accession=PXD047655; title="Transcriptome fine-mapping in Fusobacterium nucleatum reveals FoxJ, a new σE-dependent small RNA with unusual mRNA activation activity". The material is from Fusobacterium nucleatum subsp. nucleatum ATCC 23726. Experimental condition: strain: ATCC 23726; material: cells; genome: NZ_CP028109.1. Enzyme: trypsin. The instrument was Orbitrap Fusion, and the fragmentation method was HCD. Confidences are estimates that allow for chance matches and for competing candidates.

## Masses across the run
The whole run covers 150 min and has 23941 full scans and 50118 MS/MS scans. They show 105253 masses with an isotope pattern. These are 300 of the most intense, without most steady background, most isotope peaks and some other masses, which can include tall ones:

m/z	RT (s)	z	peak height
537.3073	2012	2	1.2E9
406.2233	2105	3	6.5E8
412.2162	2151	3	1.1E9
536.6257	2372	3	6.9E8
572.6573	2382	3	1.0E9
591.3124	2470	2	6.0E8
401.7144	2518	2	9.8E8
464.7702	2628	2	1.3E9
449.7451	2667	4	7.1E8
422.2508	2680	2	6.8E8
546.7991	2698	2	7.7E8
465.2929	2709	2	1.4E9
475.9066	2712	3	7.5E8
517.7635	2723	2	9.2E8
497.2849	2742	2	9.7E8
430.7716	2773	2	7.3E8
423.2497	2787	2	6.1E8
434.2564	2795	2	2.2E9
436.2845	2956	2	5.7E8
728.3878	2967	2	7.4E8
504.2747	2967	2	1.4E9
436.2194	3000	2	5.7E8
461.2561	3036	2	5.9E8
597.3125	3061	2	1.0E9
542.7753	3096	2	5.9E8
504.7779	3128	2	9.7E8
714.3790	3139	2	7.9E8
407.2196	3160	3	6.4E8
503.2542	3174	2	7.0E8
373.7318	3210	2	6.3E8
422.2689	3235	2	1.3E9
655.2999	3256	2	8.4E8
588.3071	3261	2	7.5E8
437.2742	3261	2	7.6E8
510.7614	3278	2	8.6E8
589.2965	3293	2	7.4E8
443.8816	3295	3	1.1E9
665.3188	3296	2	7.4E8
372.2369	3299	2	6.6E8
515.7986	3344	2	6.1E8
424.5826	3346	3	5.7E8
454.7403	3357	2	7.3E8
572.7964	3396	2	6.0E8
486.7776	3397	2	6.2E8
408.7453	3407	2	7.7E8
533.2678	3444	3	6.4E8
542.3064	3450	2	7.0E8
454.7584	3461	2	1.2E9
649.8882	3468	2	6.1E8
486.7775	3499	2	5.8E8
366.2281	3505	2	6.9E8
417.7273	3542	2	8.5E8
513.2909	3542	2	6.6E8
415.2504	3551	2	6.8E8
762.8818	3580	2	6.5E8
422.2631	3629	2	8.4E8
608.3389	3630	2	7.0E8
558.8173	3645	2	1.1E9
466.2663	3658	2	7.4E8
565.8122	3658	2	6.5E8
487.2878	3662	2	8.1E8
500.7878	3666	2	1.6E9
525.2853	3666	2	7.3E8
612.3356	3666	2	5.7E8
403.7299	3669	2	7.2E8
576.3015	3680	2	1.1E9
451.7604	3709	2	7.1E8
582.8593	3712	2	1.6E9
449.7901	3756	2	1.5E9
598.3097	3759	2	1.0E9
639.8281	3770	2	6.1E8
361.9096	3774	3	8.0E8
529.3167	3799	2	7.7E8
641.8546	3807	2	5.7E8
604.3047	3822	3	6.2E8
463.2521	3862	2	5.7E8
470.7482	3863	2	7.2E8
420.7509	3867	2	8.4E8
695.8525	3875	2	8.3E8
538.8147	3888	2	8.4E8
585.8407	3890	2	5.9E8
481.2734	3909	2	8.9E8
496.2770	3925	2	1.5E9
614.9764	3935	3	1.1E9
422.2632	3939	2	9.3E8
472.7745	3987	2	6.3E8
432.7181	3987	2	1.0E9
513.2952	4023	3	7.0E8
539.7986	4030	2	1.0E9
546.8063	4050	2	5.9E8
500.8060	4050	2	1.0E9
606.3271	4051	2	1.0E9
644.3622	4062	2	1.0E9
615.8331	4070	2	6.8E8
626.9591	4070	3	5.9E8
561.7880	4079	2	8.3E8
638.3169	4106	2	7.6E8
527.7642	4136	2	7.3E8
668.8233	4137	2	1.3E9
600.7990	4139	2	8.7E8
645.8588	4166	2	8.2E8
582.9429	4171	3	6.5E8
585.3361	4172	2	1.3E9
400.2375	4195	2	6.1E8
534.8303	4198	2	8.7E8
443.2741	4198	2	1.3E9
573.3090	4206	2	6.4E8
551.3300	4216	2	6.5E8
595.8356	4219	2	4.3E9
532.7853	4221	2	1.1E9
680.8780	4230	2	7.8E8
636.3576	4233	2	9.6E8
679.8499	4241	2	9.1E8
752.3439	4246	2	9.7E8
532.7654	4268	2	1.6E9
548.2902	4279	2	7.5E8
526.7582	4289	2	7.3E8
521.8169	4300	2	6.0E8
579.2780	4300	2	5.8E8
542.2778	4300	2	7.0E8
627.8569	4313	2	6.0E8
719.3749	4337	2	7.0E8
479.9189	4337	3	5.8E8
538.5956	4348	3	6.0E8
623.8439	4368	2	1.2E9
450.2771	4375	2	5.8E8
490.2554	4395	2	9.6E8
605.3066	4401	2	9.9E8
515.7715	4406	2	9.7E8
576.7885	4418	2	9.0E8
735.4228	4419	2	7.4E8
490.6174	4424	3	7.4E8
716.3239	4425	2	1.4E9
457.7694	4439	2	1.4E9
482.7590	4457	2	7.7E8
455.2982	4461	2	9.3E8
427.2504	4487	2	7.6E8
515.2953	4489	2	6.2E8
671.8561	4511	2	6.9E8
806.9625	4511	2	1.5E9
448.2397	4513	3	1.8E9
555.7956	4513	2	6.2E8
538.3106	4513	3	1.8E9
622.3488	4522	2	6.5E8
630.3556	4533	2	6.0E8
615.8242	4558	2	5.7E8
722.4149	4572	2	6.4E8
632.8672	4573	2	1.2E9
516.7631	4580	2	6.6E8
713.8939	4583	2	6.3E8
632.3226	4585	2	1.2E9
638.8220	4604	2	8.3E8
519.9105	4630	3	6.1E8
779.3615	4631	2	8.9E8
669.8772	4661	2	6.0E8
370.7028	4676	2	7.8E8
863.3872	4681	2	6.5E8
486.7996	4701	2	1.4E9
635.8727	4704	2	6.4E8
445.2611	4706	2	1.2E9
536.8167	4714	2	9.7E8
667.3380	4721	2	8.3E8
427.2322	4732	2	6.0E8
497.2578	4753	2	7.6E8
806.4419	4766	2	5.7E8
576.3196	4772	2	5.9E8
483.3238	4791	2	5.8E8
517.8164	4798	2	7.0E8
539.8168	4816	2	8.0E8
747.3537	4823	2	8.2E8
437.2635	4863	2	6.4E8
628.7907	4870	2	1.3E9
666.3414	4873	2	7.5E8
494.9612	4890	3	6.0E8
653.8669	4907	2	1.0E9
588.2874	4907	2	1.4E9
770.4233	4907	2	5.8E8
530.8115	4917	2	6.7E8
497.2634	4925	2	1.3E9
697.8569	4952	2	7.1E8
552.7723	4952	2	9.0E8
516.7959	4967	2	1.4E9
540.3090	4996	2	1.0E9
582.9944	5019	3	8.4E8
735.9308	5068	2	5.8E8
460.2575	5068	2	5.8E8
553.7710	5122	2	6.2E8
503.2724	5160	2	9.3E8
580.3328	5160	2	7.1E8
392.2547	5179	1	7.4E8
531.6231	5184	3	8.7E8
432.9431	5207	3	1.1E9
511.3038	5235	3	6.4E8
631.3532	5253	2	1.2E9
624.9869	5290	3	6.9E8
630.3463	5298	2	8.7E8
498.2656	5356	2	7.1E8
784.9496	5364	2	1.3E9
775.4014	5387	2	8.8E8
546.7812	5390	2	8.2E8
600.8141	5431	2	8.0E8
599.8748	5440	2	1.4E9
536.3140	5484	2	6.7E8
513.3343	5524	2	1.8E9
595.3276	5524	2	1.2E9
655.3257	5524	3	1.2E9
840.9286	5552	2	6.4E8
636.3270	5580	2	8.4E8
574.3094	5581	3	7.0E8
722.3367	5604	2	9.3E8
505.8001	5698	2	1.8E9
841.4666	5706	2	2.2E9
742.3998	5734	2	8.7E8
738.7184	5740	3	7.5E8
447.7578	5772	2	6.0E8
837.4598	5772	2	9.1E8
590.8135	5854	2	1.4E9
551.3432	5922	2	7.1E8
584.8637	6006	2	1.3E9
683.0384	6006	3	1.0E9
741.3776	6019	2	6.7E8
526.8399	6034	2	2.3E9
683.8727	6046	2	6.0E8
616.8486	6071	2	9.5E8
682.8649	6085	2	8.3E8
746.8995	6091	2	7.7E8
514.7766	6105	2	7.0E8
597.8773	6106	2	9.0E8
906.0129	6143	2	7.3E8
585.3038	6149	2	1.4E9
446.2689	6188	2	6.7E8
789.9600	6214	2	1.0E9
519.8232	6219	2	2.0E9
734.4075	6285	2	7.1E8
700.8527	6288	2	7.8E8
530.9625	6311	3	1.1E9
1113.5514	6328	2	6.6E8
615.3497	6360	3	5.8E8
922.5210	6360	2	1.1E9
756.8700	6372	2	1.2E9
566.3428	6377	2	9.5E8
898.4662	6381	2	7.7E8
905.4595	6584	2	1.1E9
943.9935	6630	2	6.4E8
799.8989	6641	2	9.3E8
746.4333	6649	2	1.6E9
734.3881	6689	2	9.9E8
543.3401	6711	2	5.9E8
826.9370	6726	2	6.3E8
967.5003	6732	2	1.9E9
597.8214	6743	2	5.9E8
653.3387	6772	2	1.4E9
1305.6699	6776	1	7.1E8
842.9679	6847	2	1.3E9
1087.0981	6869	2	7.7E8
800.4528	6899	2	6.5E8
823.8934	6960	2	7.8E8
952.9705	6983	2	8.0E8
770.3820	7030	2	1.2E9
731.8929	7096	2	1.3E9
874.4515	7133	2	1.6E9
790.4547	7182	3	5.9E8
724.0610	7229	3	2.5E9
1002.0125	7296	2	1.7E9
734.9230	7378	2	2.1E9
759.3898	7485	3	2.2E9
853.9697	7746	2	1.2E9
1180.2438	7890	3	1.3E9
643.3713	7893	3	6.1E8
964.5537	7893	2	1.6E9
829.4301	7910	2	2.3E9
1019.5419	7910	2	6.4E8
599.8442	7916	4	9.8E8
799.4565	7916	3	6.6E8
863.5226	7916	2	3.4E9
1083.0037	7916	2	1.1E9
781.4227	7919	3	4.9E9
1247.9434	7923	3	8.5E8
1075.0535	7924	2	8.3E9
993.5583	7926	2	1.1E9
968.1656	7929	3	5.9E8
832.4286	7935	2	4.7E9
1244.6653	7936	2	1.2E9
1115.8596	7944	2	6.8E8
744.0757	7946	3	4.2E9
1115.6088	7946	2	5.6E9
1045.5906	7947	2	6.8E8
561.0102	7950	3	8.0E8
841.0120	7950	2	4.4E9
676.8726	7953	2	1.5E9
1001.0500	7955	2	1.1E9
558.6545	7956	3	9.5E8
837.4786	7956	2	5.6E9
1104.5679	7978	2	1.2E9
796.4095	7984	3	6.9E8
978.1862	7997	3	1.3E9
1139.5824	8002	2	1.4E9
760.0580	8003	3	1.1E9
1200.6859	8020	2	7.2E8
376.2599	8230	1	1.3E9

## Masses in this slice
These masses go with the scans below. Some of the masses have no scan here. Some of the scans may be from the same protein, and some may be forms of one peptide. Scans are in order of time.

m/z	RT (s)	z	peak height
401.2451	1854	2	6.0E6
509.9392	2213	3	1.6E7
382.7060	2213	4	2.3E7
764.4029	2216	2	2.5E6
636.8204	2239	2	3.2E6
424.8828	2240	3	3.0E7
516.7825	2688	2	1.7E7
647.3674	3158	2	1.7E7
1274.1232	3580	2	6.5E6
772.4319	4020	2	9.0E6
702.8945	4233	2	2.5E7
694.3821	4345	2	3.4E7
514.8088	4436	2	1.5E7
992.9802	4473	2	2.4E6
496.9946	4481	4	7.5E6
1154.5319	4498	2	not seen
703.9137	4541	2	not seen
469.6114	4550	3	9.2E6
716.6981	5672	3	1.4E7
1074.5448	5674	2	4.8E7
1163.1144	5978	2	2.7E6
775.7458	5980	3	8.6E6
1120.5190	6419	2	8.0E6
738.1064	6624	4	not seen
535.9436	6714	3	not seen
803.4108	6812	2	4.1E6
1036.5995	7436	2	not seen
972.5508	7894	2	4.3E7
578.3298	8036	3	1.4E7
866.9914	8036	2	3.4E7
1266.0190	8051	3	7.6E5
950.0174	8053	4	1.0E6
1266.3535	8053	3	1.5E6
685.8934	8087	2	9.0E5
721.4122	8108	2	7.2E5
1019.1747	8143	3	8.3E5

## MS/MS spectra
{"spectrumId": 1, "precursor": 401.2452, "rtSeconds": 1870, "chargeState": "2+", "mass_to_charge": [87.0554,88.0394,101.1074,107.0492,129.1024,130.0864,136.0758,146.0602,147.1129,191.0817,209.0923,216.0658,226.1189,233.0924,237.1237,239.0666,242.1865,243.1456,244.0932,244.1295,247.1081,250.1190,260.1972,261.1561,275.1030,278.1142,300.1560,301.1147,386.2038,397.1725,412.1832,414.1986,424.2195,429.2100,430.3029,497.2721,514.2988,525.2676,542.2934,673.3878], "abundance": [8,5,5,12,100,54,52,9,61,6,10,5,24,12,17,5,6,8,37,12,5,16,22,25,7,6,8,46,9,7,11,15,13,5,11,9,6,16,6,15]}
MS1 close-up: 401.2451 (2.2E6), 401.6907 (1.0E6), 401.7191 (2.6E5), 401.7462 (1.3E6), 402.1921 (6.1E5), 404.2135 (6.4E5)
Peak identities: y1 +K (147.1129), y2 +L (260.1972), y4 +GL (430.3029), y6 +NE (673.3878), b2 +KN (243.1456), b4 +EG (429.2100), b5 +L (542.2934), y1-H2O (129.1024), y1-NH3 (130.0864), y2-H2O (242.1865), b2-NH3 (226.1189), b4-NH3 (412.1832), b5-NH3 (525.2676), a1 (101.1074), a5 (514.2988), internal EGL (300.1560), internal NEG (301.1147), internal NEGL (414.1986), N immonium (87.0554)
Best hit: KNEGLLK (99%)
Source protein: Transcription termination/antitermination protein NusA (nusA, D5RDJ3)

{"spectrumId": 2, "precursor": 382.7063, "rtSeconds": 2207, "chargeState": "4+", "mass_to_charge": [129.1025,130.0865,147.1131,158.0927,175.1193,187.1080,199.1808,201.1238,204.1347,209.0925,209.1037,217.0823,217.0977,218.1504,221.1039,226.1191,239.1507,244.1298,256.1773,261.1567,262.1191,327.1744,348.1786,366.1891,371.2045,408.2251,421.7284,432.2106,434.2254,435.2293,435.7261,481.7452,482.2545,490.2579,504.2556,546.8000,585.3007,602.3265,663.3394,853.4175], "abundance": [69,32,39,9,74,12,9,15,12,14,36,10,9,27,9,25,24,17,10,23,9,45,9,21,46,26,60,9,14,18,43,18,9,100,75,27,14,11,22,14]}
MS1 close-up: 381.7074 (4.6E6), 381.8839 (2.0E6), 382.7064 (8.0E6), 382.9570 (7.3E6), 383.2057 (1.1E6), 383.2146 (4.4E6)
Peak identities: y1 +K (147.1131), y2 +N (261.1567), y3 +F (408.2251), b2 +VR (256.1773), b5 +EAE (585.3007), b6²⁺ +R (371.2045), b7²⁺ +E (435.7261), b8²⁺ +H (504.2556), y1-H2O (129.1025), y1-NH3 (130.0865), y2-NH3 (244.1298), b2-NH3 (239.1507), b7-NH3 (853.4175)
Best hit: VREAEREHIFNK (99%)
Source protein: Transcription termination/antitermination protein NusA (nusA, D5RDJ3)

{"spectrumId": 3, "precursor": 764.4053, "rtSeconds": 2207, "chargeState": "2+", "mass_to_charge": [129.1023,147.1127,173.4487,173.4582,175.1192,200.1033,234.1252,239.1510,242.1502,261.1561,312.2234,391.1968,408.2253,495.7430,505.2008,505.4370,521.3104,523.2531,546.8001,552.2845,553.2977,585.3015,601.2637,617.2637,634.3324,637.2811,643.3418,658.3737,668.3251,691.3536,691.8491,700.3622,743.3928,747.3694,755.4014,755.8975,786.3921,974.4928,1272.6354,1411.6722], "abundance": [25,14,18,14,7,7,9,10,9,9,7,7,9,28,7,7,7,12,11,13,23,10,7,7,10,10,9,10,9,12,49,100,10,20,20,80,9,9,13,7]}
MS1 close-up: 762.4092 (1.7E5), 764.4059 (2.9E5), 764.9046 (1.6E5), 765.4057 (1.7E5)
The same neutral mass as scan 2, in a different charge state and at about the same time. Recurring here: scan 2's b5, y1, y2 and y3.
Peak identities: y1 +K (147.1127), y2 +N (261.1561), y3 +F (408.2253), y4 +I (521.3104), y5 +H (658.3737), y10 (1272.6354), b5 (585.3015), b10²⁺ (634.3324), b11²⁺ +N (691.3536), y1-H2O (129.1023), y3-NH3 (391.1968), b2-NH3 (239.1510), b8-NH3²⁺ (495.7430), b9-NH3²⁺ (552.2845), p-H2O²⁺ (755.4014), p-NH3²⁺ (755.8975)
Best hit: VREAEREHIFNK (99%)
Source protein: Transcription termination/antitermination protein NusA (nusA, D5RDJ3)

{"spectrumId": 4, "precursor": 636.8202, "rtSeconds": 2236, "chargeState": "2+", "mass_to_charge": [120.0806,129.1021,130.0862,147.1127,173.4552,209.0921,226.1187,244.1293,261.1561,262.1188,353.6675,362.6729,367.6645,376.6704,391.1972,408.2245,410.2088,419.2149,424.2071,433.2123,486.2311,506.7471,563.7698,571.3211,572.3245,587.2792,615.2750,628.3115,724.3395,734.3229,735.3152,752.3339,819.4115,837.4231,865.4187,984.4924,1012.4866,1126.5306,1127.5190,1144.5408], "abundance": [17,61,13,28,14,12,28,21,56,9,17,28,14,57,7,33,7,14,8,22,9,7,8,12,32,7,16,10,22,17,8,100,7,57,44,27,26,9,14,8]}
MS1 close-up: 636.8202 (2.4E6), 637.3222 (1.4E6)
Against scan 3, the neutral mass is about 255.17 Da lighter. Recurring here: scan 3's y1, y2 and y3. Shifted by that mass, divided by the ion's charge: that scan's b10²⁺ to 506.7471 (b8²⁺ here), b11²⁺ to 563.7698 (b9²⁺ here).
Peak identities: y1 +K (147.1127), y2 +N (261.1561), y3 +F (408.2245), b4 (486.2311), b5 +E (615.2750), b6 +H (752.3339), b6²⁺ (376.6704), b7 +I (865.4187), b7²⁺ (433.2123), b8 +F (1012.4866), b8²⁺ (506.7471), b9 +N (1126.5306), b9²⁺ (563.7698), y1-H2O (129.1021), y1-NH3 (130.0862), y2-NH3 (244.1293), y3-NH3 (391.1972), b6-H2O (734.3229), b6-H2O²⁺ (367.6645), b7-H2O²⁺ (424.2071), a5 (587.2792), a6 (724.3395), a7 (837.4231), a8 (984.4924), p-NH3²⁺ (628.3115), internal FN (262.1188), F immonium (120.0806)
Best hit: EAEREHIFNK (99%)
Source protein: Transcription termination/antitermination protein NusA (nusA, D5RDJ3)

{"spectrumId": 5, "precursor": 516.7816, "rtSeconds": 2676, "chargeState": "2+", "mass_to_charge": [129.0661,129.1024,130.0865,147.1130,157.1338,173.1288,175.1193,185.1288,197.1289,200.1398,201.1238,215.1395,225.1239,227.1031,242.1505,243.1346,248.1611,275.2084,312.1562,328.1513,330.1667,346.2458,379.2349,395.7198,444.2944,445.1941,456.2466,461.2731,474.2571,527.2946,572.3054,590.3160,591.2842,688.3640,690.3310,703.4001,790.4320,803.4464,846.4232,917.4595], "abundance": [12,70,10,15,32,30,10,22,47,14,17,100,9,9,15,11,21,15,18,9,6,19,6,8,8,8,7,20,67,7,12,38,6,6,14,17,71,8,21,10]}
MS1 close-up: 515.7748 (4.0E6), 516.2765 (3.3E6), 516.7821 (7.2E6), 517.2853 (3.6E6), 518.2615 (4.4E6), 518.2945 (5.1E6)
Peak identities: y1 +K (147.1130), y2 +K (275.2084), y3 +A (346.2458), y4 +D (461.2731), y5 +E (590.3160), y6 +L (703.4001), y7 +S (790.4320), y7²⁺ (395.7198), b2 +EI (243.1346), b3 +S (330.1667), y1-H2O (129.1024), y1-NH3 (130.0865), y5-H2O (572.3054), b2-H2O (225.1239), b3-H2O (312.1562), a2 (215.1395), internal IS-CO (173.1288), internal AK (200.1398), internal IS (201.1238), internal SLED (445.1941)
Best hit: EISLEDAKK (99%)
Source protein: Transcription termination/antitermination protein NusA (nusA, D5RDJ3)

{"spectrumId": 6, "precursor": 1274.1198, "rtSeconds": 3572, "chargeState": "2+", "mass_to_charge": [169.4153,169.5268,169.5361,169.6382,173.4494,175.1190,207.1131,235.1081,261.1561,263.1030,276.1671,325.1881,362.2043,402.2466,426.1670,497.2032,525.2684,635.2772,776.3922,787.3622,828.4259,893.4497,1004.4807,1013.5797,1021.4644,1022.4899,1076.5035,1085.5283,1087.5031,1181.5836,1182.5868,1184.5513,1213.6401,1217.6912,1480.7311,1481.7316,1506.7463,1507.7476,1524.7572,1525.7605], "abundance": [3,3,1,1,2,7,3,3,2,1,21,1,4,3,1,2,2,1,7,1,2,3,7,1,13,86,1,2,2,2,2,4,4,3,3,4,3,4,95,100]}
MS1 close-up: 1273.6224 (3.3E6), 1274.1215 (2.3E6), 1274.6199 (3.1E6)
Peak identities: -
Best hit: no confident match

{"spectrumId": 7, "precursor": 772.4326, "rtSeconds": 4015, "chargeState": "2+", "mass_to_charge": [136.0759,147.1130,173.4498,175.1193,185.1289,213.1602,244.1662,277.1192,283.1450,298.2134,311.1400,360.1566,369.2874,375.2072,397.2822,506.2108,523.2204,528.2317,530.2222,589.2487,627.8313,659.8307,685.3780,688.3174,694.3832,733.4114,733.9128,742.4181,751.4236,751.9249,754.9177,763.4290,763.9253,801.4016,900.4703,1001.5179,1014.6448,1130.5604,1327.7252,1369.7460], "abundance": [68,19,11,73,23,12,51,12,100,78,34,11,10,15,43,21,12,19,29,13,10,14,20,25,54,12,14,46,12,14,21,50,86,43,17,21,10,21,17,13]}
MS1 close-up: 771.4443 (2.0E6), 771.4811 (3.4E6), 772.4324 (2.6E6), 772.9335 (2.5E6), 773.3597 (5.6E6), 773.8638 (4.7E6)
Peak identities: y1 +R (175.1193), y9 (1014.6448), b4 (530.2222), b12 (1369.7460), b12²⁺ (685.3780), p-H2O²⁺ (763.4290), p-NH3²⁺ (763.9253)
Best hit: EREDSIVTGIIRR (60%); alternatively anything else (40%)
Source protein: Transcription termination/antitermination protein NusA (nusA, D5RDJ3), if the peptide is right

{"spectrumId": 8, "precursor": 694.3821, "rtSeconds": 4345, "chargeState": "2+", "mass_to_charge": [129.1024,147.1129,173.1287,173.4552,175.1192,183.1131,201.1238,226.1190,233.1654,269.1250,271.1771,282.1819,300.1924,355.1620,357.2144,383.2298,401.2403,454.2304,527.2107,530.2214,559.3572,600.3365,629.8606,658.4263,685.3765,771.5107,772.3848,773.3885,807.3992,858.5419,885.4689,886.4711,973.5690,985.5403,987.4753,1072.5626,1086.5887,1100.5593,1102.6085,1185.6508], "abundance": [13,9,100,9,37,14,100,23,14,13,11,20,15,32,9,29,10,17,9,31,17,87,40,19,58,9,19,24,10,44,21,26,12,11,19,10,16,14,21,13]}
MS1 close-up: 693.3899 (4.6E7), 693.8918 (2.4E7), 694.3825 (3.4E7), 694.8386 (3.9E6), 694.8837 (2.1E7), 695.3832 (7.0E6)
Peak identities: y1 +R (175.1192), y5 (559.3572), y6 +V (658.4263), y7 +I (771.5107), y8 +S (858.5419), y9 +D (973.5690), y10 +E (1102.6085), y11²⁺ +R (629.8606), b4 (530.2214), b9 (987.4753), b10 +I (1100.5593), y2-NH3 (271.1771), b2-NH3 (269.1250), a10 (1072.5626), p-H2O²⁺ (685.3765)
Best hit: EREDSIVTGIIR (99%)
Source protein: Transcription termination/antitermination protein NusA (nusA, D5RDJ3)
Further peaks fit a co-eluting peptide: TVVTVLGDPQEVK (2+, m/z 692.89): y1 (147.1129), b2 (201.1238), b3 (300.1924), b4 (401.2403), y5 (600.3365), y7 (772.3848), y8 (885.4689)

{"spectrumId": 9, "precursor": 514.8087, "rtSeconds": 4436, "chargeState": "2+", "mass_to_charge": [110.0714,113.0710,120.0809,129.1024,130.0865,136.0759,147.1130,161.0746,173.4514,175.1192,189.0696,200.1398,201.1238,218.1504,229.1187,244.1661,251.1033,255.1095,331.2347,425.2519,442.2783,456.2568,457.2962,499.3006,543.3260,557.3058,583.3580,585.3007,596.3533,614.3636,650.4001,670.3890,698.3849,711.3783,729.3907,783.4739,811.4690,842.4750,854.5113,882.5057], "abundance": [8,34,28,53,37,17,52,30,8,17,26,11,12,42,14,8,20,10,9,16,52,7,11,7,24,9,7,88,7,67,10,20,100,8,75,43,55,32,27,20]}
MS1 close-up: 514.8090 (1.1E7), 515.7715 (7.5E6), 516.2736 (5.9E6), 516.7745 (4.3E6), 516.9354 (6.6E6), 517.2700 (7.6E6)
Peak identities: y1 +K (147.1130), y2 +A (218.1504), y3 +L (331.2347), y8²⁺ (457.2962), b4 (456.2568), b5 +E (585.3007), b6 +L (698.3849), b7 +L (811.4690), b8 +A (882.5057), y1-H2O (129.1024), y1-NH3 (130.0865), y2-H2O (200.1398), y2-NH3 (201.1238), b2-NH3 (255.1095), a5 (557.3058), a6 (670.3890), a7 (783.4739), a8 (854.5113)
Best hit: DRLAELLAK (99%)
Source protein: ATP-dependent Clp protease proteolytic subunit (clpP, Q8RHJ8)

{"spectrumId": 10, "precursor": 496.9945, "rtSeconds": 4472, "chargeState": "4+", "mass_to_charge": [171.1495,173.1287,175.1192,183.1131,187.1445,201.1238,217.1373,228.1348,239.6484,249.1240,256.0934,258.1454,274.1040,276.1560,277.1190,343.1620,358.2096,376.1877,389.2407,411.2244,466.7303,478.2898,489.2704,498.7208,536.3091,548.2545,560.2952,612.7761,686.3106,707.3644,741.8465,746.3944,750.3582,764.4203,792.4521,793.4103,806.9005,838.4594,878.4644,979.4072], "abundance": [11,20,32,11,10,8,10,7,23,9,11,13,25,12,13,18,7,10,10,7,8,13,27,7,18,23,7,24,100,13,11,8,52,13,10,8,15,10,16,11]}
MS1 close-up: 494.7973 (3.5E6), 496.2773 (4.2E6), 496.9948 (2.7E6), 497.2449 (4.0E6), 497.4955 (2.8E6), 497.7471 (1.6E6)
Peak identities: y1 +R (175.1192), y3 +FR (478.2898), y3²⁺ (239.6484), y7²⁺ (498.7208), y8²⁺ +V (548.2545), y9²⁺ +E (612.7761), y10²⁺ +F (686.3106), y11²⁺ +K (750.3582), y12²⁺ +L (806.9005), y7-NH3 (979.4072), y11-NH3²⁺ (741.8465), internal FE-CO (249.1240), internal GDT-H2O (256.0934), internal GDT (274.1040), internal FE (277.1190), internal EVN (343.1620), internal FEV (376.1877)
Best hit: VGDTLKFEVNC(cam)EDFRR (99%)
Source protein: Transcription termination/antitermination protein NusA (nusA, D5RDJ3)

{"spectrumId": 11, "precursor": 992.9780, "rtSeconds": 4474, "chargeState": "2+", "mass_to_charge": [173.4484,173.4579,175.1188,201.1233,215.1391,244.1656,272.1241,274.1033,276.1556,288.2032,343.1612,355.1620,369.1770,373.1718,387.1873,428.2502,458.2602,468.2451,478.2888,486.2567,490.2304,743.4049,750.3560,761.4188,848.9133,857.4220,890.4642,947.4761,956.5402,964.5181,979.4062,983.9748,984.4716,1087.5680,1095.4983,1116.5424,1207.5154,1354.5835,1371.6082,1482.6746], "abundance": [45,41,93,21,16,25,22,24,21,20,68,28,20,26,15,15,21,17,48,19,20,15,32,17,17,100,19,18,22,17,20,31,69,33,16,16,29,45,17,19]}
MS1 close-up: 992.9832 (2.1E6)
The same neutral mass as scan 10, in a different charge state and at about the same time. The peaks in common include that scan's y1, y3 and y11²⁺.
Peak identities: y1 +R (175.1188), y3 +FR (478.2888), y8 (1095.4983), y10 +FE (1371.6082), y11²⁺ +K (750.3560), y13²⁺ +TL (857.4220), b3 +VGD (272.1241), b4 +T (373.1718), b5 +L (486.2567), b7 +KF (761.4188), b8 +E (890.4642), y7-NH3 (979.4062), y9-NH3 (1207.5154), y10-NH3 (1354.5835), y11-NH3 (1482.6746), y13-NH3²⁺ (848.9133), b4-H2O (355.1620), b5-H2O (468.2451), b7-H2O (743.4049), a5 (458.2602), p-H2O²⁺ (983.9748), p-NH3²⁺ (984.4716), internal TL (215.1391), internal GDT (274.1033), internal EVN (343.1612), internal GDTL (387.1873), internal FEVN (490.2304)
Best hit: VGDTLKFEVNC(cam)EDFRR (99%)
Source protein: Transcription termination/antitermination protein NusA (nusA, D5RDJ3)

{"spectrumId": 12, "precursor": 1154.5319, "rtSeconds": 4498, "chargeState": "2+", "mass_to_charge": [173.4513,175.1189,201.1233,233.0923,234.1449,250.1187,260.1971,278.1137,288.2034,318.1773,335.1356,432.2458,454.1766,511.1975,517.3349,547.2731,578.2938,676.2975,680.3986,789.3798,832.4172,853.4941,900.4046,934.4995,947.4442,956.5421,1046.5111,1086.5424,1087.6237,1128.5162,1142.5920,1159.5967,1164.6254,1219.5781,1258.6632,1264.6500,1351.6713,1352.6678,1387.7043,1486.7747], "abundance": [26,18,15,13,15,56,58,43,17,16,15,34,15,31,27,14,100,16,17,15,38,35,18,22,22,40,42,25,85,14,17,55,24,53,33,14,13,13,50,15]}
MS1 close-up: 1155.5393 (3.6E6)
Peak identities: y2 +IK (260.1971), y4 +GD (432.2458), y5 +N(deam) (547.2731), y7 +RE (832.4172), y8 +D (947.4442), y9 +V (1046.5111), y10 +I (1159.5967), y11 +V (1258.6632), y12 +E (1387.7043), y13 +V (1486.7747), b2 +NY (278.1137), b3 +G (335.1356), a2 (250.1187)
Best hit: NYGEDENVEVIVDREN(deam)GDIK (98%)
Source protein: Transcription termination/antitermination protein NusA (nusA, D5RDJ3)

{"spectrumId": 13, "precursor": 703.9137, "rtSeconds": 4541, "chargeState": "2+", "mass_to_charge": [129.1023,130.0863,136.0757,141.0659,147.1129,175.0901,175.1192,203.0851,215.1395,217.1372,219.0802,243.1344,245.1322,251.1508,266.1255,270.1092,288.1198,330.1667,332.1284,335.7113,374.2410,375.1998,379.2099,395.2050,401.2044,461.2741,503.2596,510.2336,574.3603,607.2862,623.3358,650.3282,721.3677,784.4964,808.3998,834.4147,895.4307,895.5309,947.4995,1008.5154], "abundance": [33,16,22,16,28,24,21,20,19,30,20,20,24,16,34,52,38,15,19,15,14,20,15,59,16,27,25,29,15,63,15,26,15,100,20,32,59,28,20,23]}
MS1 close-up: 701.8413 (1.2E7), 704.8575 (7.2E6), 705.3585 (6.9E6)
Peak identities: y1 +K (147.1129), y4 +GGL (374.2410), y5 +S (461.2741), y6 +I (574.3603), y8 +PL (784.4964), b2 +IM (245.1322), b5 +IHQ (623.3358), y1-H2O (129.1023), y1-NH3 (130.0863), y7-NH3²⁺ (335.7113), y9-NH3 (895.5309), a2 (217.1372), internal IHQ (379.2099)
Best hit: IMIHQPLISGGLK (99%)
Source protein: ATP-dependent Clp protease proteolytic subunit (clpP, Q8RHJ8)
Further peaks fit a co-eluting peptide: ASELLSSAFGANNK (2+, m/z 704.86): b3 (288.1198), y3 (375.1998), b4 (401.2044), y5 (503.2596), y6 (650.3282), y7 (721.3677), y8 (808.3998), y9 (895.4307), y10 (1008.5154)

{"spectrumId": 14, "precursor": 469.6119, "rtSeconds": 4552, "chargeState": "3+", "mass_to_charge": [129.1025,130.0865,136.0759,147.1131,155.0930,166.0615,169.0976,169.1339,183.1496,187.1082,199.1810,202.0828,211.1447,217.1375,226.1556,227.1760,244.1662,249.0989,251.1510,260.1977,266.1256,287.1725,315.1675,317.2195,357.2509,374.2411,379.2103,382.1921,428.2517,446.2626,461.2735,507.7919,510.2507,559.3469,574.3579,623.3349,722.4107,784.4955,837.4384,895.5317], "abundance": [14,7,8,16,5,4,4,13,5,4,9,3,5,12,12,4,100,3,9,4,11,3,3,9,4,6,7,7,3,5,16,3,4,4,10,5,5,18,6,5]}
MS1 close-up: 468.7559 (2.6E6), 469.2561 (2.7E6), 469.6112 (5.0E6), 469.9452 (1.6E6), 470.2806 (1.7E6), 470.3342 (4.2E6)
Same neutral mass as scan 13, at another charge and at about the same time. The peaks in common include scan 13's b5, y1, y4, y5, y6 and y8.
Peak identities: y1 +K (147.1131), y2 +L (260.1977), y3 +G (317.2195), y4 +G (374.2411), y5 +S (461.2735), y6 +I (574.3579), y8 +PL (784.4955), b5 (623.3349), y1-H2O (129.1025), y1-NH3 (130.0865), y9-NH3 (895.5317), a2 (217.1375), internal SGG (202.0828), internal ISGG (315.1675), internal IHQ (379.2103), internal MIH (382.1921), internal MIHQ (510.2507)
Best hit: IMIHQPLISGGLK (99%)
Source protein: ATP-dependent Clp protease proteolytic subunit (clpP, Q8RHJ8)
Further peaks fit a co-eluting peptide: VDYLEGLK (2+, m/z 468.76): y4 (446.2626), y5 (559.3469), y6 (722.4107), y7 (837.4384)

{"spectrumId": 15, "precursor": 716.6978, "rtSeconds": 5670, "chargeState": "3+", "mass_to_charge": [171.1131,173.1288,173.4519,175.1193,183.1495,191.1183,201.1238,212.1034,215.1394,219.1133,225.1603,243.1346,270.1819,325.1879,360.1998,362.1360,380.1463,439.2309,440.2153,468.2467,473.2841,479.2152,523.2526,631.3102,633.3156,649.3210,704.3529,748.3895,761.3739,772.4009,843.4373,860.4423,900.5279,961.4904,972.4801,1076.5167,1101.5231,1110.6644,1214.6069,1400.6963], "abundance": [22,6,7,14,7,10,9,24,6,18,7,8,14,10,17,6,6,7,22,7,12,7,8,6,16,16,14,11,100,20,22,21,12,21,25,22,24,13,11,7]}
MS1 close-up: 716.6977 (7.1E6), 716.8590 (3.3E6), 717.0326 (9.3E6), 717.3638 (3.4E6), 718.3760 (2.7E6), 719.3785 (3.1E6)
Peak identities: y1 +R (175.1193), y3 +GQ (360.1998), y4 +I (473.2841), y5 +C(cam) (633.3156), y6 +A (704.3529), y7 +G (761.3739), y8 +V (860.4423), y9 +T (961.4904), y10 +D (1076.5167), y13 +PNI (1400.6963), b2 +VA (171.1131), b3 +V (270.1819), b6 +YSE (649.3210), b7 +V (748.3895), b6-H2O (631.3102), internal TV-CO (173.1288), internal TV (201.1238), internal PN (212.1034), internal PNI (325.1879), internal YSE-H2O (362.1360), internal YSE (380.1463), internal EVPN (440.2153), internal VYSE (479.2152)
Best hit: VAVYSEVPNIDTVGAC(cam)IGQR (99%)
Source protein: Transcription termination/antitermination protein NusA (nusA, D5RDJ3)

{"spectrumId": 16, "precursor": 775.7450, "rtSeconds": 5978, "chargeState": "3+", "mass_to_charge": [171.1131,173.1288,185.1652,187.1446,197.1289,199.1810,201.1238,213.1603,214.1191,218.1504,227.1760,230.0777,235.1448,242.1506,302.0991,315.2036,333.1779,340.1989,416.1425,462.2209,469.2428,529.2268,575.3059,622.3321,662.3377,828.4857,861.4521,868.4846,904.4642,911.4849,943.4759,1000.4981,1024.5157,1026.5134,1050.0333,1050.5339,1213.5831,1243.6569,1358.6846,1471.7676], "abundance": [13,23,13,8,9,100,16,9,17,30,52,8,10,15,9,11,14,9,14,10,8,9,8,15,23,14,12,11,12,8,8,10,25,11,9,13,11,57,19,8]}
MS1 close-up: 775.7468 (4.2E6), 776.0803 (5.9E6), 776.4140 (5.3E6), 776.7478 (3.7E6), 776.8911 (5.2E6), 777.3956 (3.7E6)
Peak identities: y2 +AK (218.1504), y3 +D (333.1779), y4 +E (462.2209), y5 +L (575.3059), y6 +S (662.3377), y8 +EI (904.4642), y11 +PNK (1243.6569), y11²⁺ (622.3321), y12 +D (1358.6846), y13 +L (1471.7676), y17²⁺ (943.4759), y18²⁺ +N (1000.4981), y19²⁺ +V (1050.0333), b2 +II (227.1760), y2-NH3 (201.1238), a2 (199.1810), internal IV-CO (185.1652), internal IV (213.1603), internal VN (214.1191), internal ADD (302.0991), internal PNK (340.1989), internal NADD (416.1425), internal PNKE (469.2428), y19²⁺ isotope (1050.5339)
Best hit: IIVNADDLLDPNKEISLEDAK (99%)
Source protein: Transcription termination/antitermination protein NusA (nusA, D5RDJ3)

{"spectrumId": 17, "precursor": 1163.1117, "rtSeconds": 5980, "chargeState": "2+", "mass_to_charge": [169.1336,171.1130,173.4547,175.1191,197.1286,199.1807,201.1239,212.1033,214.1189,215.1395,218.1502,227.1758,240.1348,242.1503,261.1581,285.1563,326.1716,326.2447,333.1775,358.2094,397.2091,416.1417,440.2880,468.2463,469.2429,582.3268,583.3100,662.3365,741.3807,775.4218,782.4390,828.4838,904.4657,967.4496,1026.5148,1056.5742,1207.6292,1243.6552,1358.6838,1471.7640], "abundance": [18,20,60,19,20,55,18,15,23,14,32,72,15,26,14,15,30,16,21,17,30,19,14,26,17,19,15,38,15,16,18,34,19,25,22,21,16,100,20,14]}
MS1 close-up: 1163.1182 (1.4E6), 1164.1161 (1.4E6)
Same neutral mass as scan 16, in a different charge state and at about the same time. The peaks in common include that scan's b2, y2, y3, y6, y8, y11, y12 and y13.
Peak identities: y2 +AK (218.1502), y3 +D (333.1775), y6 +SLE (662.3365), y7 +I (775.4218), y8 +E (904.4657), y11 +PNK (1243.6552), y12 +D (1358.6838), y13 +L (1471.7640), b2 +II (227.1758), b3 +V (326.2447), b4 +N (440.2880), b7 +ADD (741.3807), y2-NH3 (201.1239), a2 (199.1807), internal PN (212.1033), internal VN (214.1189), internal VNA (285.1563), internal LDP (326.1716), internal NADD (416.1417), internal PNKE (469.2429), internal PNKEI (582.3268)
Best hit: IIVNADDLLDPNKEISLEDAK (99%)
Source protein: Transcription termination/antitermination protein NusA (nusA, D5RDJ3)

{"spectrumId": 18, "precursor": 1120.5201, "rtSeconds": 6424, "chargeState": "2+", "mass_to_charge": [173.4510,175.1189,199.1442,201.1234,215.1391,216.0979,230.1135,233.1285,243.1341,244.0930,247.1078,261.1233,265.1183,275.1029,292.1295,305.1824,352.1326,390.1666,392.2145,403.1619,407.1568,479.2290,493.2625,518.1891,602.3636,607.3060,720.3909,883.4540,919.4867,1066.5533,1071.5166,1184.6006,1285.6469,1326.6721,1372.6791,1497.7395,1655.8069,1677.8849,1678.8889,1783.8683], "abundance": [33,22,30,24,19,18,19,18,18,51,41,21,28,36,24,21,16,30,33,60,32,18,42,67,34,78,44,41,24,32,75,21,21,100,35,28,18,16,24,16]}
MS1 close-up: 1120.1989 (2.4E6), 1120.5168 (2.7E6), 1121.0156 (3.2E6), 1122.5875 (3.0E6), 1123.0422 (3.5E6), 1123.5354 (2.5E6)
Peak identities: -
Best hit: none found
Some peaks fit a peptide that may have been co-isolated: EYQDMSLSTIGMYINTSGTK (2+, m/z 1120.02): y3 (305.1824), y4 (392.2145), y5 (493.2625), y6 (607.3060), y7 (720.3909), y8 (883.4540), y10 (1071.5166), y11 (1184.6006), y12 (1285.6469), y13 (1372.6791)

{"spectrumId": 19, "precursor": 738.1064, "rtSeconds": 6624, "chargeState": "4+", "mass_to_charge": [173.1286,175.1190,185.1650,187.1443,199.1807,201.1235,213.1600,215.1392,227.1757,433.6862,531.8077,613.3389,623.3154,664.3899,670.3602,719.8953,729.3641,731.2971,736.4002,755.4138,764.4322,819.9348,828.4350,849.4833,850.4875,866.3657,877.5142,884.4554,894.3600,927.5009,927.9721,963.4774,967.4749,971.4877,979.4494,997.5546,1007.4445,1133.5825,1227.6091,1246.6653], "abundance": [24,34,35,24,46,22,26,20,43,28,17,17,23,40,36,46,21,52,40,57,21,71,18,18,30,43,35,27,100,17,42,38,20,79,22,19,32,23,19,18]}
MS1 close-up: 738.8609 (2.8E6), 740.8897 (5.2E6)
Peak identities: y1 +R (175.1190), y5 (664.3899), y9²⁺ (531.8077), y10²⁺ +Y (613.3389), y11²⁺ +N (670.3602), y12²⁺ +V (719.8953), y13²⁺ +A (755.4138), y14²⁺ +E (819.9348), y15²⁺ +E (884.4554), y16²⁺ +S (927.9721), y17²⁺ +S (971.4877), b6 (731.2971), b7 +Y (894.3600), b8 +L (1007.4445), a7 (866.3657), a8 (979.4494), internal LS-CO (173.1286), internal LI-CO (199.1807), internal LS (201.1235), internal LI (227.1757)
Best hit: DTERDNYLSSEEAVNYGLIDSVFRR isolated at M+1 (99%)
Source protein: ATP-dependent Clp protease proteolytic subunit (clpP, Q8RHJ8)

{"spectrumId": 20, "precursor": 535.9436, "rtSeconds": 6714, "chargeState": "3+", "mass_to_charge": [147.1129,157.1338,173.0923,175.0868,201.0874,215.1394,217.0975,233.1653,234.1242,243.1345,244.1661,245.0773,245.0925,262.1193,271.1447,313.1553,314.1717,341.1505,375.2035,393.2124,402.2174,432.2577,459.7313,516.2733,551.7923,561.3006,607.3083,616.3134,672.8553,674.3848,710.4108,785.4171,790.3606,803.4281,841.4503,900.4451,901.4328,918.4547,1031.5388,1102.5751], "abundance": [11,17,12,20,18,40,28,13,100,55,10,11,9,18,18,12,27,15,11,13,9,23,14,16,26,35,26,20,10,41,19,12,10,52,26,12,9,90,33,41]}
Peak identities: y1 +K (147.1129), y3 +RE (432.2577), y4 +E (561.3006), y5 +L (674.3848), y6 +E (803.4281), y6²⁺ (402.2174), y7 +D (918.4547), y7²⁺ (459.7313), y8 +L (1031.5388), y8²⁺ (516.2733), y9 +A (1102.5751), y9²⁺ (551.7923), y10²⁺ +E (616.3134), y11²⁺ +L (672.8553), b2 +NF (262.1193), b3 +L (375.2035), y6-H2O (785.4171), y6-H2O²⁺ (393.2124), y7-H2O (900.4451), y7-NH3 (901.4328), y10-H2O²⁺ (607.3083), b2-NH3 (245.0925), a2 (234.1242), internal EA-CO (173.0923), internal EA (201.0874), internal LE-CO (215.1394), internal LE (243.1345), internal DE (245.0773), internal LEA (314.1717)
Best hit: NFLEALDELEREK (99%)
Source protein: Transcription termination/antitermination protein NusA (nusA, D5RDJ3)

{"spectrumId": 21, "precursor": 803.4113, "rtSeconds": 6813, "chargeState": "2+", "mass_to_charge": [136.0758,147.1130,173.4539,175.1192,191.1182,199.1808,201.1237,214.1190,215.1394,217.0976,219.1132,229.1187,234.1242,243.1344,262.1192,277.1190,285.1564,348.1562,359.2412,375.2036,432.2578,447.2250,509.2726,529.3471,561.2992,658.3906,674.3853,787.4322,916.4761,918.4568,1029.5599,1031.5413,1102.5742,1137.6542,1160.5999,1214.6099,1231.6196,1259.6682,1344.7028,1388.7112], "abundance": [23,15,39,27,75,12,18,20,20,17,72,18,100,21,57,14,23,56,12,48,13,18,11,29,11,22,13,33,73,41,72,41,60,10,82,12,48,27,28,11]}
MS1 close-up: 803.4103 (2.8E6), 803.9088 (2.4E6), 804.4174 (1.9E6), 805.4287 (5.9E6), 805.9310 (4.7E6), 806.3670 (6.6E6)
The same neutral mass as scan 20, at another charge, but 2 min later. The peaks in common include that scan's b3, y1, y3, y4, y5, y7, y8 and y9.
Peak identities: y1 +K (147.1130), y3 +RE (432.2578), y4 +E (561.2992), y5 +L (674.3853), y7 +DE (918.4568), y8 +L (1031.5413), y9 +A (1102.5742), y10 +E (1231.6196), y11 +L (1344.7028), b2 +NF (262.1192), b3 +L (375.2036), a2 (234.1242)
Best hit: NFLEALDELEREK (99%)
Source protein: Transcription termination/antitermination protein NusA (nusA, D5RDJ3)

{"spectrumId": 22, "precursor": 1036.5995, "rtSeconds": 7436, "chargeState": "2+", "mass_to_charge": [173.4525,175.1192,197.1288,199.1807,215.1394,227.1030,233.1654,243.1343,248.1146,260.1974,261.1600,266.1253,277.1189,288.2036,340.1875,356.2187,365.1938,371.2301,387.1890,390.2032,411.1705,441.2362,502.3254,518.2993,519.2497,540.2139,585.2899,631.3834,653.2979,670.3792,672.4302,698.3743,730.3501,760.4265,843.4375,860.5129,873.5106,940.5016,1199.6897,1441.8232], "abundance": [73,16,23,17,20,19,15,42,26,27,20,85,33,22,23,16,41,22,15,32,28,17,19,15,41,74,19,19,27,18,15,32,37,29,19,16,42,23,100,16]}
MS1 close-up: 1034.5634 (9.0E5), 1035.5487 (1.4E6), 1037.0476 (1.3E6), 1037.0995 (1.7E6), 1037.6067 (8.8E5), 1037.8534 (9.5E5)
Peak identities: y2 +IK (260.1974), y4 +IE (502.3254), y6 +GI (672.4302), y8 +TS (860.5129), y11 +PEI (1199.6897), y13 +EI (1441.8232), b4 (518.2993), b5 +I (631.3834), b6 +E (760.4265), b7 +I (873.5106), y3-H2O (371.2301), internal EIP (340.1875), internal IEI (356.2187), internal LFE (390.2032), internal PEIT (441.2362), internal FEIE (519.2497), internal PEITSG (585.2899)
Best hit: KLFEIEIPEITSGIIEIK (90%)
Source protein: Transcription termination/antitermination protein NusA (nusA, D5RDJ3)

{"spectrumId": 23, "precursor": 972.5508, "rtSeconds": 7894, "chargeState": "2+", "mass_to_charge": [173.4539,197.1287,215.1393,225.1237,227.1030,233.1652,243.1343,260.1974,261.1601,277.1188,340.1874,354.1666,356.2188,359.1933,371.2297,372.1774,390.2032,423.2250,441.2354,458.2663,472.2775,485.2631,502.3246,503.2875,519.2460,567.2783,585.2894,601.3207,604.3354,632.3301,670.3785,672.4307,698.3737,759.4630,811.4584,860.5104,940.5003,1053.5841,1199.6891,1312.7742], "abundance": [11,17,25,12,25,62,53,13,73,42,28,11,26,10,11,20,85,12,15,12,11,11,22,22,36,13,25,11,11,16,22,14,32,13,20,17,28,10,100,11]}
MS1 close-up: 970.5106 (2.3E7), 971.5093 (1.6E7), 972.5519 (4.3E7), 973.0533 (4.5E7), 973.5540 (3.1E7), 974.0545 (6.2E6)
Against scan 22, this peptide measures about 128.10 Da lighter. Shared peaks include that scan's y2, y4, y6, y8 and y11. Moved by the same mass: scan 22's b4 to 390.2032 (b3 here), b5 to 503.2875 (b4 here), b6 to 632.3301 (b5 here).
Peak identities: y2 +IK (260.1974), y4 +IE (502.3246), y6 +GI (672.4307), y7 +S (759.4630), y8 +T (860.5104), y11 +PEI (1199.6891), y12 +I (1312.7742), b2 +LF (261.1601), b3 +E (390.2032), b4 +I (503.2875), b5 +E (632.3301), y3-H2O (371.2297), a2 (233.1652), a5 (604.3354), internal IT-H2O (197.1287), internal IT (215.1393), internal EI-H2O (225.1237), internal PE (227.1030), internal EI (243.1343), internal FE (277.1188), internal EIP (340.1874), internal EIE-H2O (354.1666), internal IEI (356.2188), internal ITSG (359.1933), internal EIE (372.1774), internal PEIT (441.2354), internal EIEI (485.2631), internal FEIE (519.2460), internal PEITSG (585.2894)
Best hit: LFEIEIPEITSGIIEIK (99%)
Source protein: Transcription termination/antitermination protein NusA (nusA, D5RDJ3)

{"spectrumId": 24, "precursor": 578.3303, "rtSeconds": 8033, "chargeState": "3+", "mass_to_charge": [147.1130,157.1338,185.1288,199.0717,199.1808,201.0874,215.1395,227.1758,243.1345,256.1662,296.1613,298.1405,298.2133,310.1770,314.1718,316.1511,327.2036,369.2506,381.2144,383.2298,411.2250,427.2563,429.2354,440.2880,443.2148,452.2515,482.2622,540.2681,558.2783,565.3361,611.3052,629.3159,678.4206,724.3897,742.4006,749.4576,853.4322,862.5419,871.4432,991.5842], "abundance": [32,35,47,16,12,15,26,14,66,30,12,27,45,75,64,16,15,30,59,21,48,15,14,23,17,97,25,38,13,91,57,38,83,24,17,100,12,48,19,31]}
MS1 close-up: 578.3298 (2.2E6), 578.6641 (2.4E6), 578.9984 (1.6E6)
Peak identities: y1 +K (147.1130), y2 +Y (310.1770), y3 +A (381.2144), y4 +A (452.2515), y5 +L (565.3361), y6 +L (678.4206), y7 +A (749.4576), y8 +L (862.5419), y9 +E (991.5842), b3 +ESV (316.1511), b4 +L (429.2354), b5 +E (558.2783), b6 +A (629.3159), b7 +I (742.4006), b8 +E (871.4432), b2-H2O (199.0717), b3-H2O (298.1405), b4-H2O (411.2250), b5-H2O (540.2681), b6-H2O (611.3052), b7-H2O (724.3897), b8-H2O (853.4322), internal AI-CO (157.1338), internal AI (185.1288), internal LL-CO (199.1808), internal EA (201.0874), internal LE-CO (215.1395), internal LL (227.1758), internal LE (243.1345), internal LAA (256.1662), internal LEA-H2O (296.1613), internal LAL (298.2133), internal LEA (314.1718), internal ALLA (369.2506), internal LEAI (427.2563), internal EAIE (443.2148)
Best hit: ESVLEAIELALLAAYK (99%)
Source protein: Transcription termination/antitermination protein NusA (nusA, D5RDJ3)

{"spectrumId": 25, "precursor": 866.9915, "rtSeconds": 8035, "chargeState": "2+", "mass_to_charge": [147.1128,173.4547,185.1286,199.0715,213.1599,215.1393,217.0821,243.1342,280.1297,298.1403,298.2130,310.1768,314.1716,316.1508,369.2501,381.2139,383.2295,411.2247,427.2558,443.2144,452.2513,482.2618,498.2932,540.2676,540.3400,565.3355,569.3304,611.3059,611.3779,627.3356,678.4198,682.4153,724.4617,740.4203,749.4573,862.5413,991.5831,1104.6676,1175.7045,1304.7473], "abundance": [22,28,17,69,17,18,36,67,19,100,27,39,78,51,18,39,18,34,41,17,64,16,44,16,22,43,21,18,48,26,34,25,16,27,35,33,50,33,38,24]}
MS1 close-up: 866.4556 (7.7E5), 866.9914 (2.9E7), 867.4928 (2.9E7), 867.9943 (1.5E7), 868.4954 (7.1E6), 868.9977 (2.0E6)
The same neutral mass as scan 24, at another charge and at about the same time. Recurring here: that scan's y2, y3, y4, y5, y6, y7, y8 and y9.
Peak identities: y1 +K (147.1128), y2 +Y (310.1768), y3 +A (381.2139), y4 +A (452.2513), y5 +L (565.3355), y6 +L (678.4198), y7 +A (749.4573), y8 +L (862.5413), y9 +E (991.5831), y10 +I (1104.6676), y11 +A (1175.7045), y12 +E (1304.7473), b2 +ES (217.0821), b3 +V (316.1508), b2-H2O (199.0715), b3-H2O (298.1403), b4-H2O (411.2247), b5-H2O (540.2676), b6-H2O (611.3059), internal AI (185.1286), internal VL (213.1599), internal LE-CO (215.1393), internal LE (243.1342), internal LAL (298.2130), internal LEA (314.1716), internal ALLA (369.2501), internal LEAI (427.2558), internal EAIE (443.2144)
Best hit: ESVLEAIELALLAAYK (99%)
Source protein: Transcription termination/antitermination protein NusA (nusA, D5RDJ3)

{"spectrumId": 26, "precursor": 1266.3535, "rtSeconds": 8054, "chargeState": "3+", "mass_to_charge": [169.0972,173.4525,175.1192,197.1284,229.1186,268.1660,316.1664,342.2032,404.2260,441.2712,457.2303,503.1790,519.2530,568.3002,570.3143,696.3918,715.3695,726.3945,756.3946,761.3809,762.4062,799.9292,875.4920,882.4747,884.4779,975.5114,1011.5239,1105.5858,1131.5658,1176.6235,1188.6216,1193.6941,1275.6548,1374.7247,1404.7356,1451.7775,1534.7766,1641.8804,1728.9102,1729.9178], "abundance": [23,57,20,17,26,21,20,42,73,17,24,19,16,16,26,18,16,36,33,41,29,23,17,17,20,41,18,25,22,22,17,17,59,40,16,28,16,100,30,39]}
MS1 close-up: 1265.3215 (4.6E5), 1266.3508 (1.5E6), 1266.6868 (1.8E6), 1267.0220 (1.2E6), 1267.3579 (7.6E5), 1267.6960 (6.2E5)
Peak identities: y1 +R (175.1192), y4 +GTA (404.2260), y5 +D (519.2530), y7 +LE (761.3809), y9 +TI (975.5114), y11 +NV (1188.6216), y12 +S (1275.6548), y13 +V (1374.7247), y16 +PAV (1641.8804), y17 +S (1728.9102), b2 +ID (229.1186), b3 +I (342.2032), b4 +V (441.2712), b5 +E (570.3143), b6 +W (756.3946), b10 (1193.6941), b12 +EE (1451.7775), b12²⁺ (726.3945), b13²⁺ +F (799.9292), internal PA (169.0972), internal PV (197.1284), internal PAV (268.1660), internal DIVE (457.2303), internal PVIEE (568.3002), internal PVIEEF (715.3695), y17 isotope (1729.9178)
Best hit: IDIVEWKPVIEEFVSAVLSPAVVSNVTILEDGTAR isolated at M+1 (90%)
Source protein: Transcription termination/antitermination protein NusA (nusA, D5RDJ3)

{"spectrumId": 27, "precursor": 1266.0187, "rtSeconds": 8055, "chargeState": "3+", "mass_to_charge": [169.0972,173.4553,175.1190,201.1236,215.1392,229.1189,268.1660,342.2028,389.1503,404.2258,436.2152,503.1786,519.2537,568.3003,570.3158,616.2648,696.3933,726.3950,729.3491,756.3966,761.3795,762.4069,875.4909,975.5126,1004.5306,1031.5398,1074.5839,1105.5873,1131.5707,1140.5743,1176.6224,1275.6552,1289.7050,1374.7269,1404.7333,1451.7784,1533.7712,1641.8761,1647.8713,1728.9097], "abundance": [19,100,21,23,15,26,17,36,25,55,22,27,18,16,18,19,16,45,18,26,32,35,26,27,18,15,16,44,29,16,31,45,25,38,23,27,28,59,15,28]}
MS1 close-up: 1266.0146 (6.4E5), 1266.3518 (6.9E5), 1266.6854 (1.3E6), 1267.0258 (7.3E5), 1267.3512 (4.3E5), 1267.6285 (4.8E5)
Peak identities: y1 +R (175.1190), y4 +GTA (404.2258), y5 +D (519.2537), y7 +LE (761.3795), y9 +TI (975.5126), y10 +V (1074.5839), y12 +SN (1275.6552), y13 +V (1374.7269), y16 +PAV (1641.8761), y17 +S (1728.9097), b2 +ID (229.1189), b3 +I (342.2028), b5 +VE (570.3158), b6 +W (756.3966), b12 (1451.7784), b12²⁺ (726.3950), a2 (201.1236), internal PA (169.0972), internal TI (215.1392), internal PAV (268.1660), internal PVIEE (568.3003)
Best hit: IDIVEWKPVIEEFVSAVLSPAVVSNVTILEDGTAR (90%)
Source protein: Transcription termination/antitermination protein NusA (nusA, D5RDJ3)

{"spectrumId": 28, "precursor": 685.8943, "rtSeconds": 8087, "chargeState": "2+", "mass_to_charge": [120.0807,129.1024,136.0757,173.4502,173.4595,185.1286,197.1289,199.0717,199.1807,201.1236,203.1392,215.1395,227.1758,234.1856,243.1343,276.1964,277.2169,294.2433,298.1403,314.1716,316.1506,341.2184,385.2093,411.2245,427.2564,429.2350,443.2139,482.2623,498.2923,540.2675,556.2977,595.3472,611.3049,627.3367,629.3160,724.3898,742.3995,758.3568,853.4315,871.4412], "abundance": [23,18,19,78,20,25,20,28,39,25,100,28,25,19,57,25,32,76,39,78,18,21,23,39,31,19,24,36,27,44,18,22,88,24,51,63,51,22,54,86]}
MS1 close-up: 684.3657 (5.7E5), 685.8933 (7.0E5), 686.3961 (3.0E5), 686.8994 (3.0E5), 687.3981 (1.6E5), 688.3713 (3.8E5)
Compared with scan 24, the neutral mass is about 362.20 Da lighter. Shared peaks include that scan's b3, b4, b6, b7 and b8. Shifted by that mass: scan 24's y5 to 203.1392 (y2 here).
Peak identities: y2 +LA (203.1392), b3 +ESV (316.1506), b4 +L (429.2350), b6 +EA (629.3160), b7 +I (742.3995), b8 +E (871.4412), y2-H2O (185.1286), b2-H2O (199.0717), b3-H2O (298.1403), b4-H2O (411.2245), b5-H2O (540.2675), b6-H2O (611.3049), b7-H2O (724.3898), b8-H2O (853.4315), internal LL-CO (199.1807), internal LE-CO (215.1395), internal LL (227.1758), internal LE (243.1343), internal LEA (314.1716), internal LEAI (427.2564), internal EAIE (443.2139)
Best hit: ESVLEAIELALLA (99%)
Source protein: Transcription termination/antitermination protein NusA (nusA, D5RDJ3)

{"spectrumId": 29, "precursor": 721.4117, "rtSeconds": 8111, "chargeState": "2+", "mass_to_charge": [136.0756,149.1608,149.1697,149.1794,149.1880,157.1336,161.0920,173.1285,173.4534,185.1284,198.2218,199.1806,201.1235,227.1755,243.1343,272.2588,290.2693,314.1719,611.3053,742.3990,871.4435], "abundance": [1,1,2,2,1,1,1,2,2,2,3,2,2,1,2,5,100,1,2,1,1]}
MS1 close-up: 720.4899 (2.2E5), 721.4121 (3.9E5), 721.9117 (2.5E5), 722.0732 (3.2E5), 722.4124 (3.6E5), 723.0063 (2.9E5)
Relative to scan 24, the neutral mass is about 291.16 Da lighter. Recurring here: scan 24's b7 and b8. Shifted by that mass: that scan's y4 to 161.0920 (y2 here).
Peak identities: y2 +AA (161.0920), b7 (742.3990), b8 +E (871.4435), b6-H2O (611.3053)
Best hit: ESVLEAIELALLAA (60%); alternatively anything else (40%)
Source protein: Transcription termination/antitermination protein NusA (nusA, D5RDJ3), if the peptide is right

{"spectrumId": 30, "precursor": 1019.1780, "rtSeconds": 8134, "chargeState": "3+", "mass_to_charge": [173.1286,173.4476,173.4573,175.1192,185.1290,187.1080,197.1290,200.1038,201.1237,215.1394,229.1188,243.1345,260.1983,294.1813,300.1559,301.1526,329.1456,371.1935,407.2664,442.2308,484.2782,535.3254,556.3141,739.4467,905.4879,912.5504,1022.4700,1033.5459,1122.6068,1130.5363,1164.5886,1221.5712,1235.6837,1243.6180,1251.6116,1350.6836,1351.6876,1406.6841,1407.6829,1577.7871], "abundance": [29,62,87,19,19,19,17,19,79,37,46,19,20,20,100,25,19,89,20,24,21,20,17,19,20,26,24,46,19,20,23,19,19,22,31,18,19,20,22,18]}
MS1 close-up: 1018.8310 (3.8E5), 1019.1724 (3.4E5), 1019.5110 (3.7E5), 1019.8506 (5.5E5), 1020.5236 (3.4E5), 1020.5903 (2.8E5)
Peak identities: -
Best hit: no peptide assigned
Some peaks fit a peptide that may have been co-isolated: DLAAIAMSYGHIYVAQVSMGANQQQFIK (3+, m/z 1018.84): b2 (229.1188), y2 (260.1983), b3 (300.1559), b4 (371.1935), y3 (407.2664), b5 (484.2782), y4 (535.3254), y7 (905.4879), y9 (1033.5459), b11 (1130.5363), y10 (1164.5886), b12 (1243.6180), y11 (1251.6116), y12 (1350.6836), b13 (1406.6841)

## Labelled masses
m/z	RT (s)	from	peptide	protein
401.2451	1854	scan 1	KNEGLLK	nusA
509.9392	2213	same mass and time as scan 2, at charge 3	VREAEREHIFNK	nusA
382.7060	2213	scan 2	VREAEREHIFNK	nusA
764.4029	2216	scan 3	VREAEREHIFNK	nusA
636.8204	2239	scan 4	EAEREHIFNK	nusA
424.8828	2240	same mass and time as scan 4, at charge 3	EAEREHIFNK	nusA
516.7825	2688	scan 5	EISLEDAKK	nusA
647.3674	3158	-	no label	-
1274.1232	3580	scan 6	no label	-
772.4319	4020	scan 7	EREDSIVTGIIRR (uncertain)	nusA, if the peptide is right
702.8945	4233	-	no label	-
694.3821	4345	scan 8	EREDSIVTGIIR	nusA
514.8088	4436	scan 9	DRLAELLAK	clpP
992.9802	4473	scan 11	VGDTLKFEVNC(cam)EDFRR	nusA
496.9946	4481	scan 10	VGDTLKFEVNC(cam)EDFRR	nusA
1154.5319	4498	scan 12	NYGEDENVEVIVDREN(deam)GDIK	nusA
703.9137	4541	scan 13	IMIHQPLISGGLK	clpP
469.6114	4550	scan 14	IMIHQPLISGGLK	clpP
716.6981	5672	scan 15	VAVYSEVPNIDTVGAC(cam)IGQR	nusA
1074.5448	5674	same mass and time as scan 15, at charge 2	VAVYSEVPNIDTVGAC(cam)IGQR	nusA
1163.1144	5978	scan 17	IIVNADDLLDPNKEISLEDAK	nusA
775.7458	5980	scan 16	IIVNADDLLDPNKEISLEDAK	nusA
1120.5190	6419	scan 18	no label	-
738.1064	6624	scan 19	DTERDNYLSSEEAVNYGLIDSVFRR isolated at M+1	clpP
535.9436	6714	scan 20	NFLEALDELEREK	nusA
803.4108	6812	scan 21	NFLEALDELEREK	nusA
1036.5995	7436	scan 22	KLFEIEIPEITSGIIEIK	nusA
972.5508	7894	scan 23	LFEIEIPEITSGIIEIK	nusA
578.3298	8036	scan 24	ESVLEAIELALLAAYK	nusA
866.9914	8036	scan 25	ESVLEAIELALLAAYK	nusA
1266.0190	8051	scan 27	IDIVEWKPVIEEFVSAVLSPAVVSNVTILEDGTAR	nusA
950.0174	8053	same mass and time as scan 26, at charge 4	IDIVEWKPVIEEFVSAVLSPAVVSNVTILEDGTAR isolated at M+1	nusA
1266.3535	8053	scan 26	IDIVEWKPVIEEFVSAVLSPAVVSNVTILEDGTAR isolated at M+1	nusA
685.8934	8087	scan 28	ESVLEAIELALLA	nusA
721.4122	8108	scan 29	ESVLEAIELALLAA (uncertain)	nusA, if the peptide is right
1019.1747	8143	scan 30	no label	-

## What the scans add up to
- Scans 1, 2, 3, 4, 5, 8, 10, 11, 12, 15, 16, 17, 20, 21, 22, 23, 24, 25, 26, 27 and 28: 15 peptides of Transcription termination/antitermination protein NusA (nusA, D5RDJ3). These scans cover residues 8-20, 25-40, 42-61, 67-88, 95-110, 124-135, 138-149, 206-230, 242-261 and 277-311 of its 357 residues. Scans 7 and 29 may belong here too.
- Scans 9, 13, 14 and 19: 3 peptides of ATP-dependent Clp protease proteolytic subunit (clpP, Q8RHJ8). These scans cover residues 119-131, 149-157 and 169-193 of its 193 residues.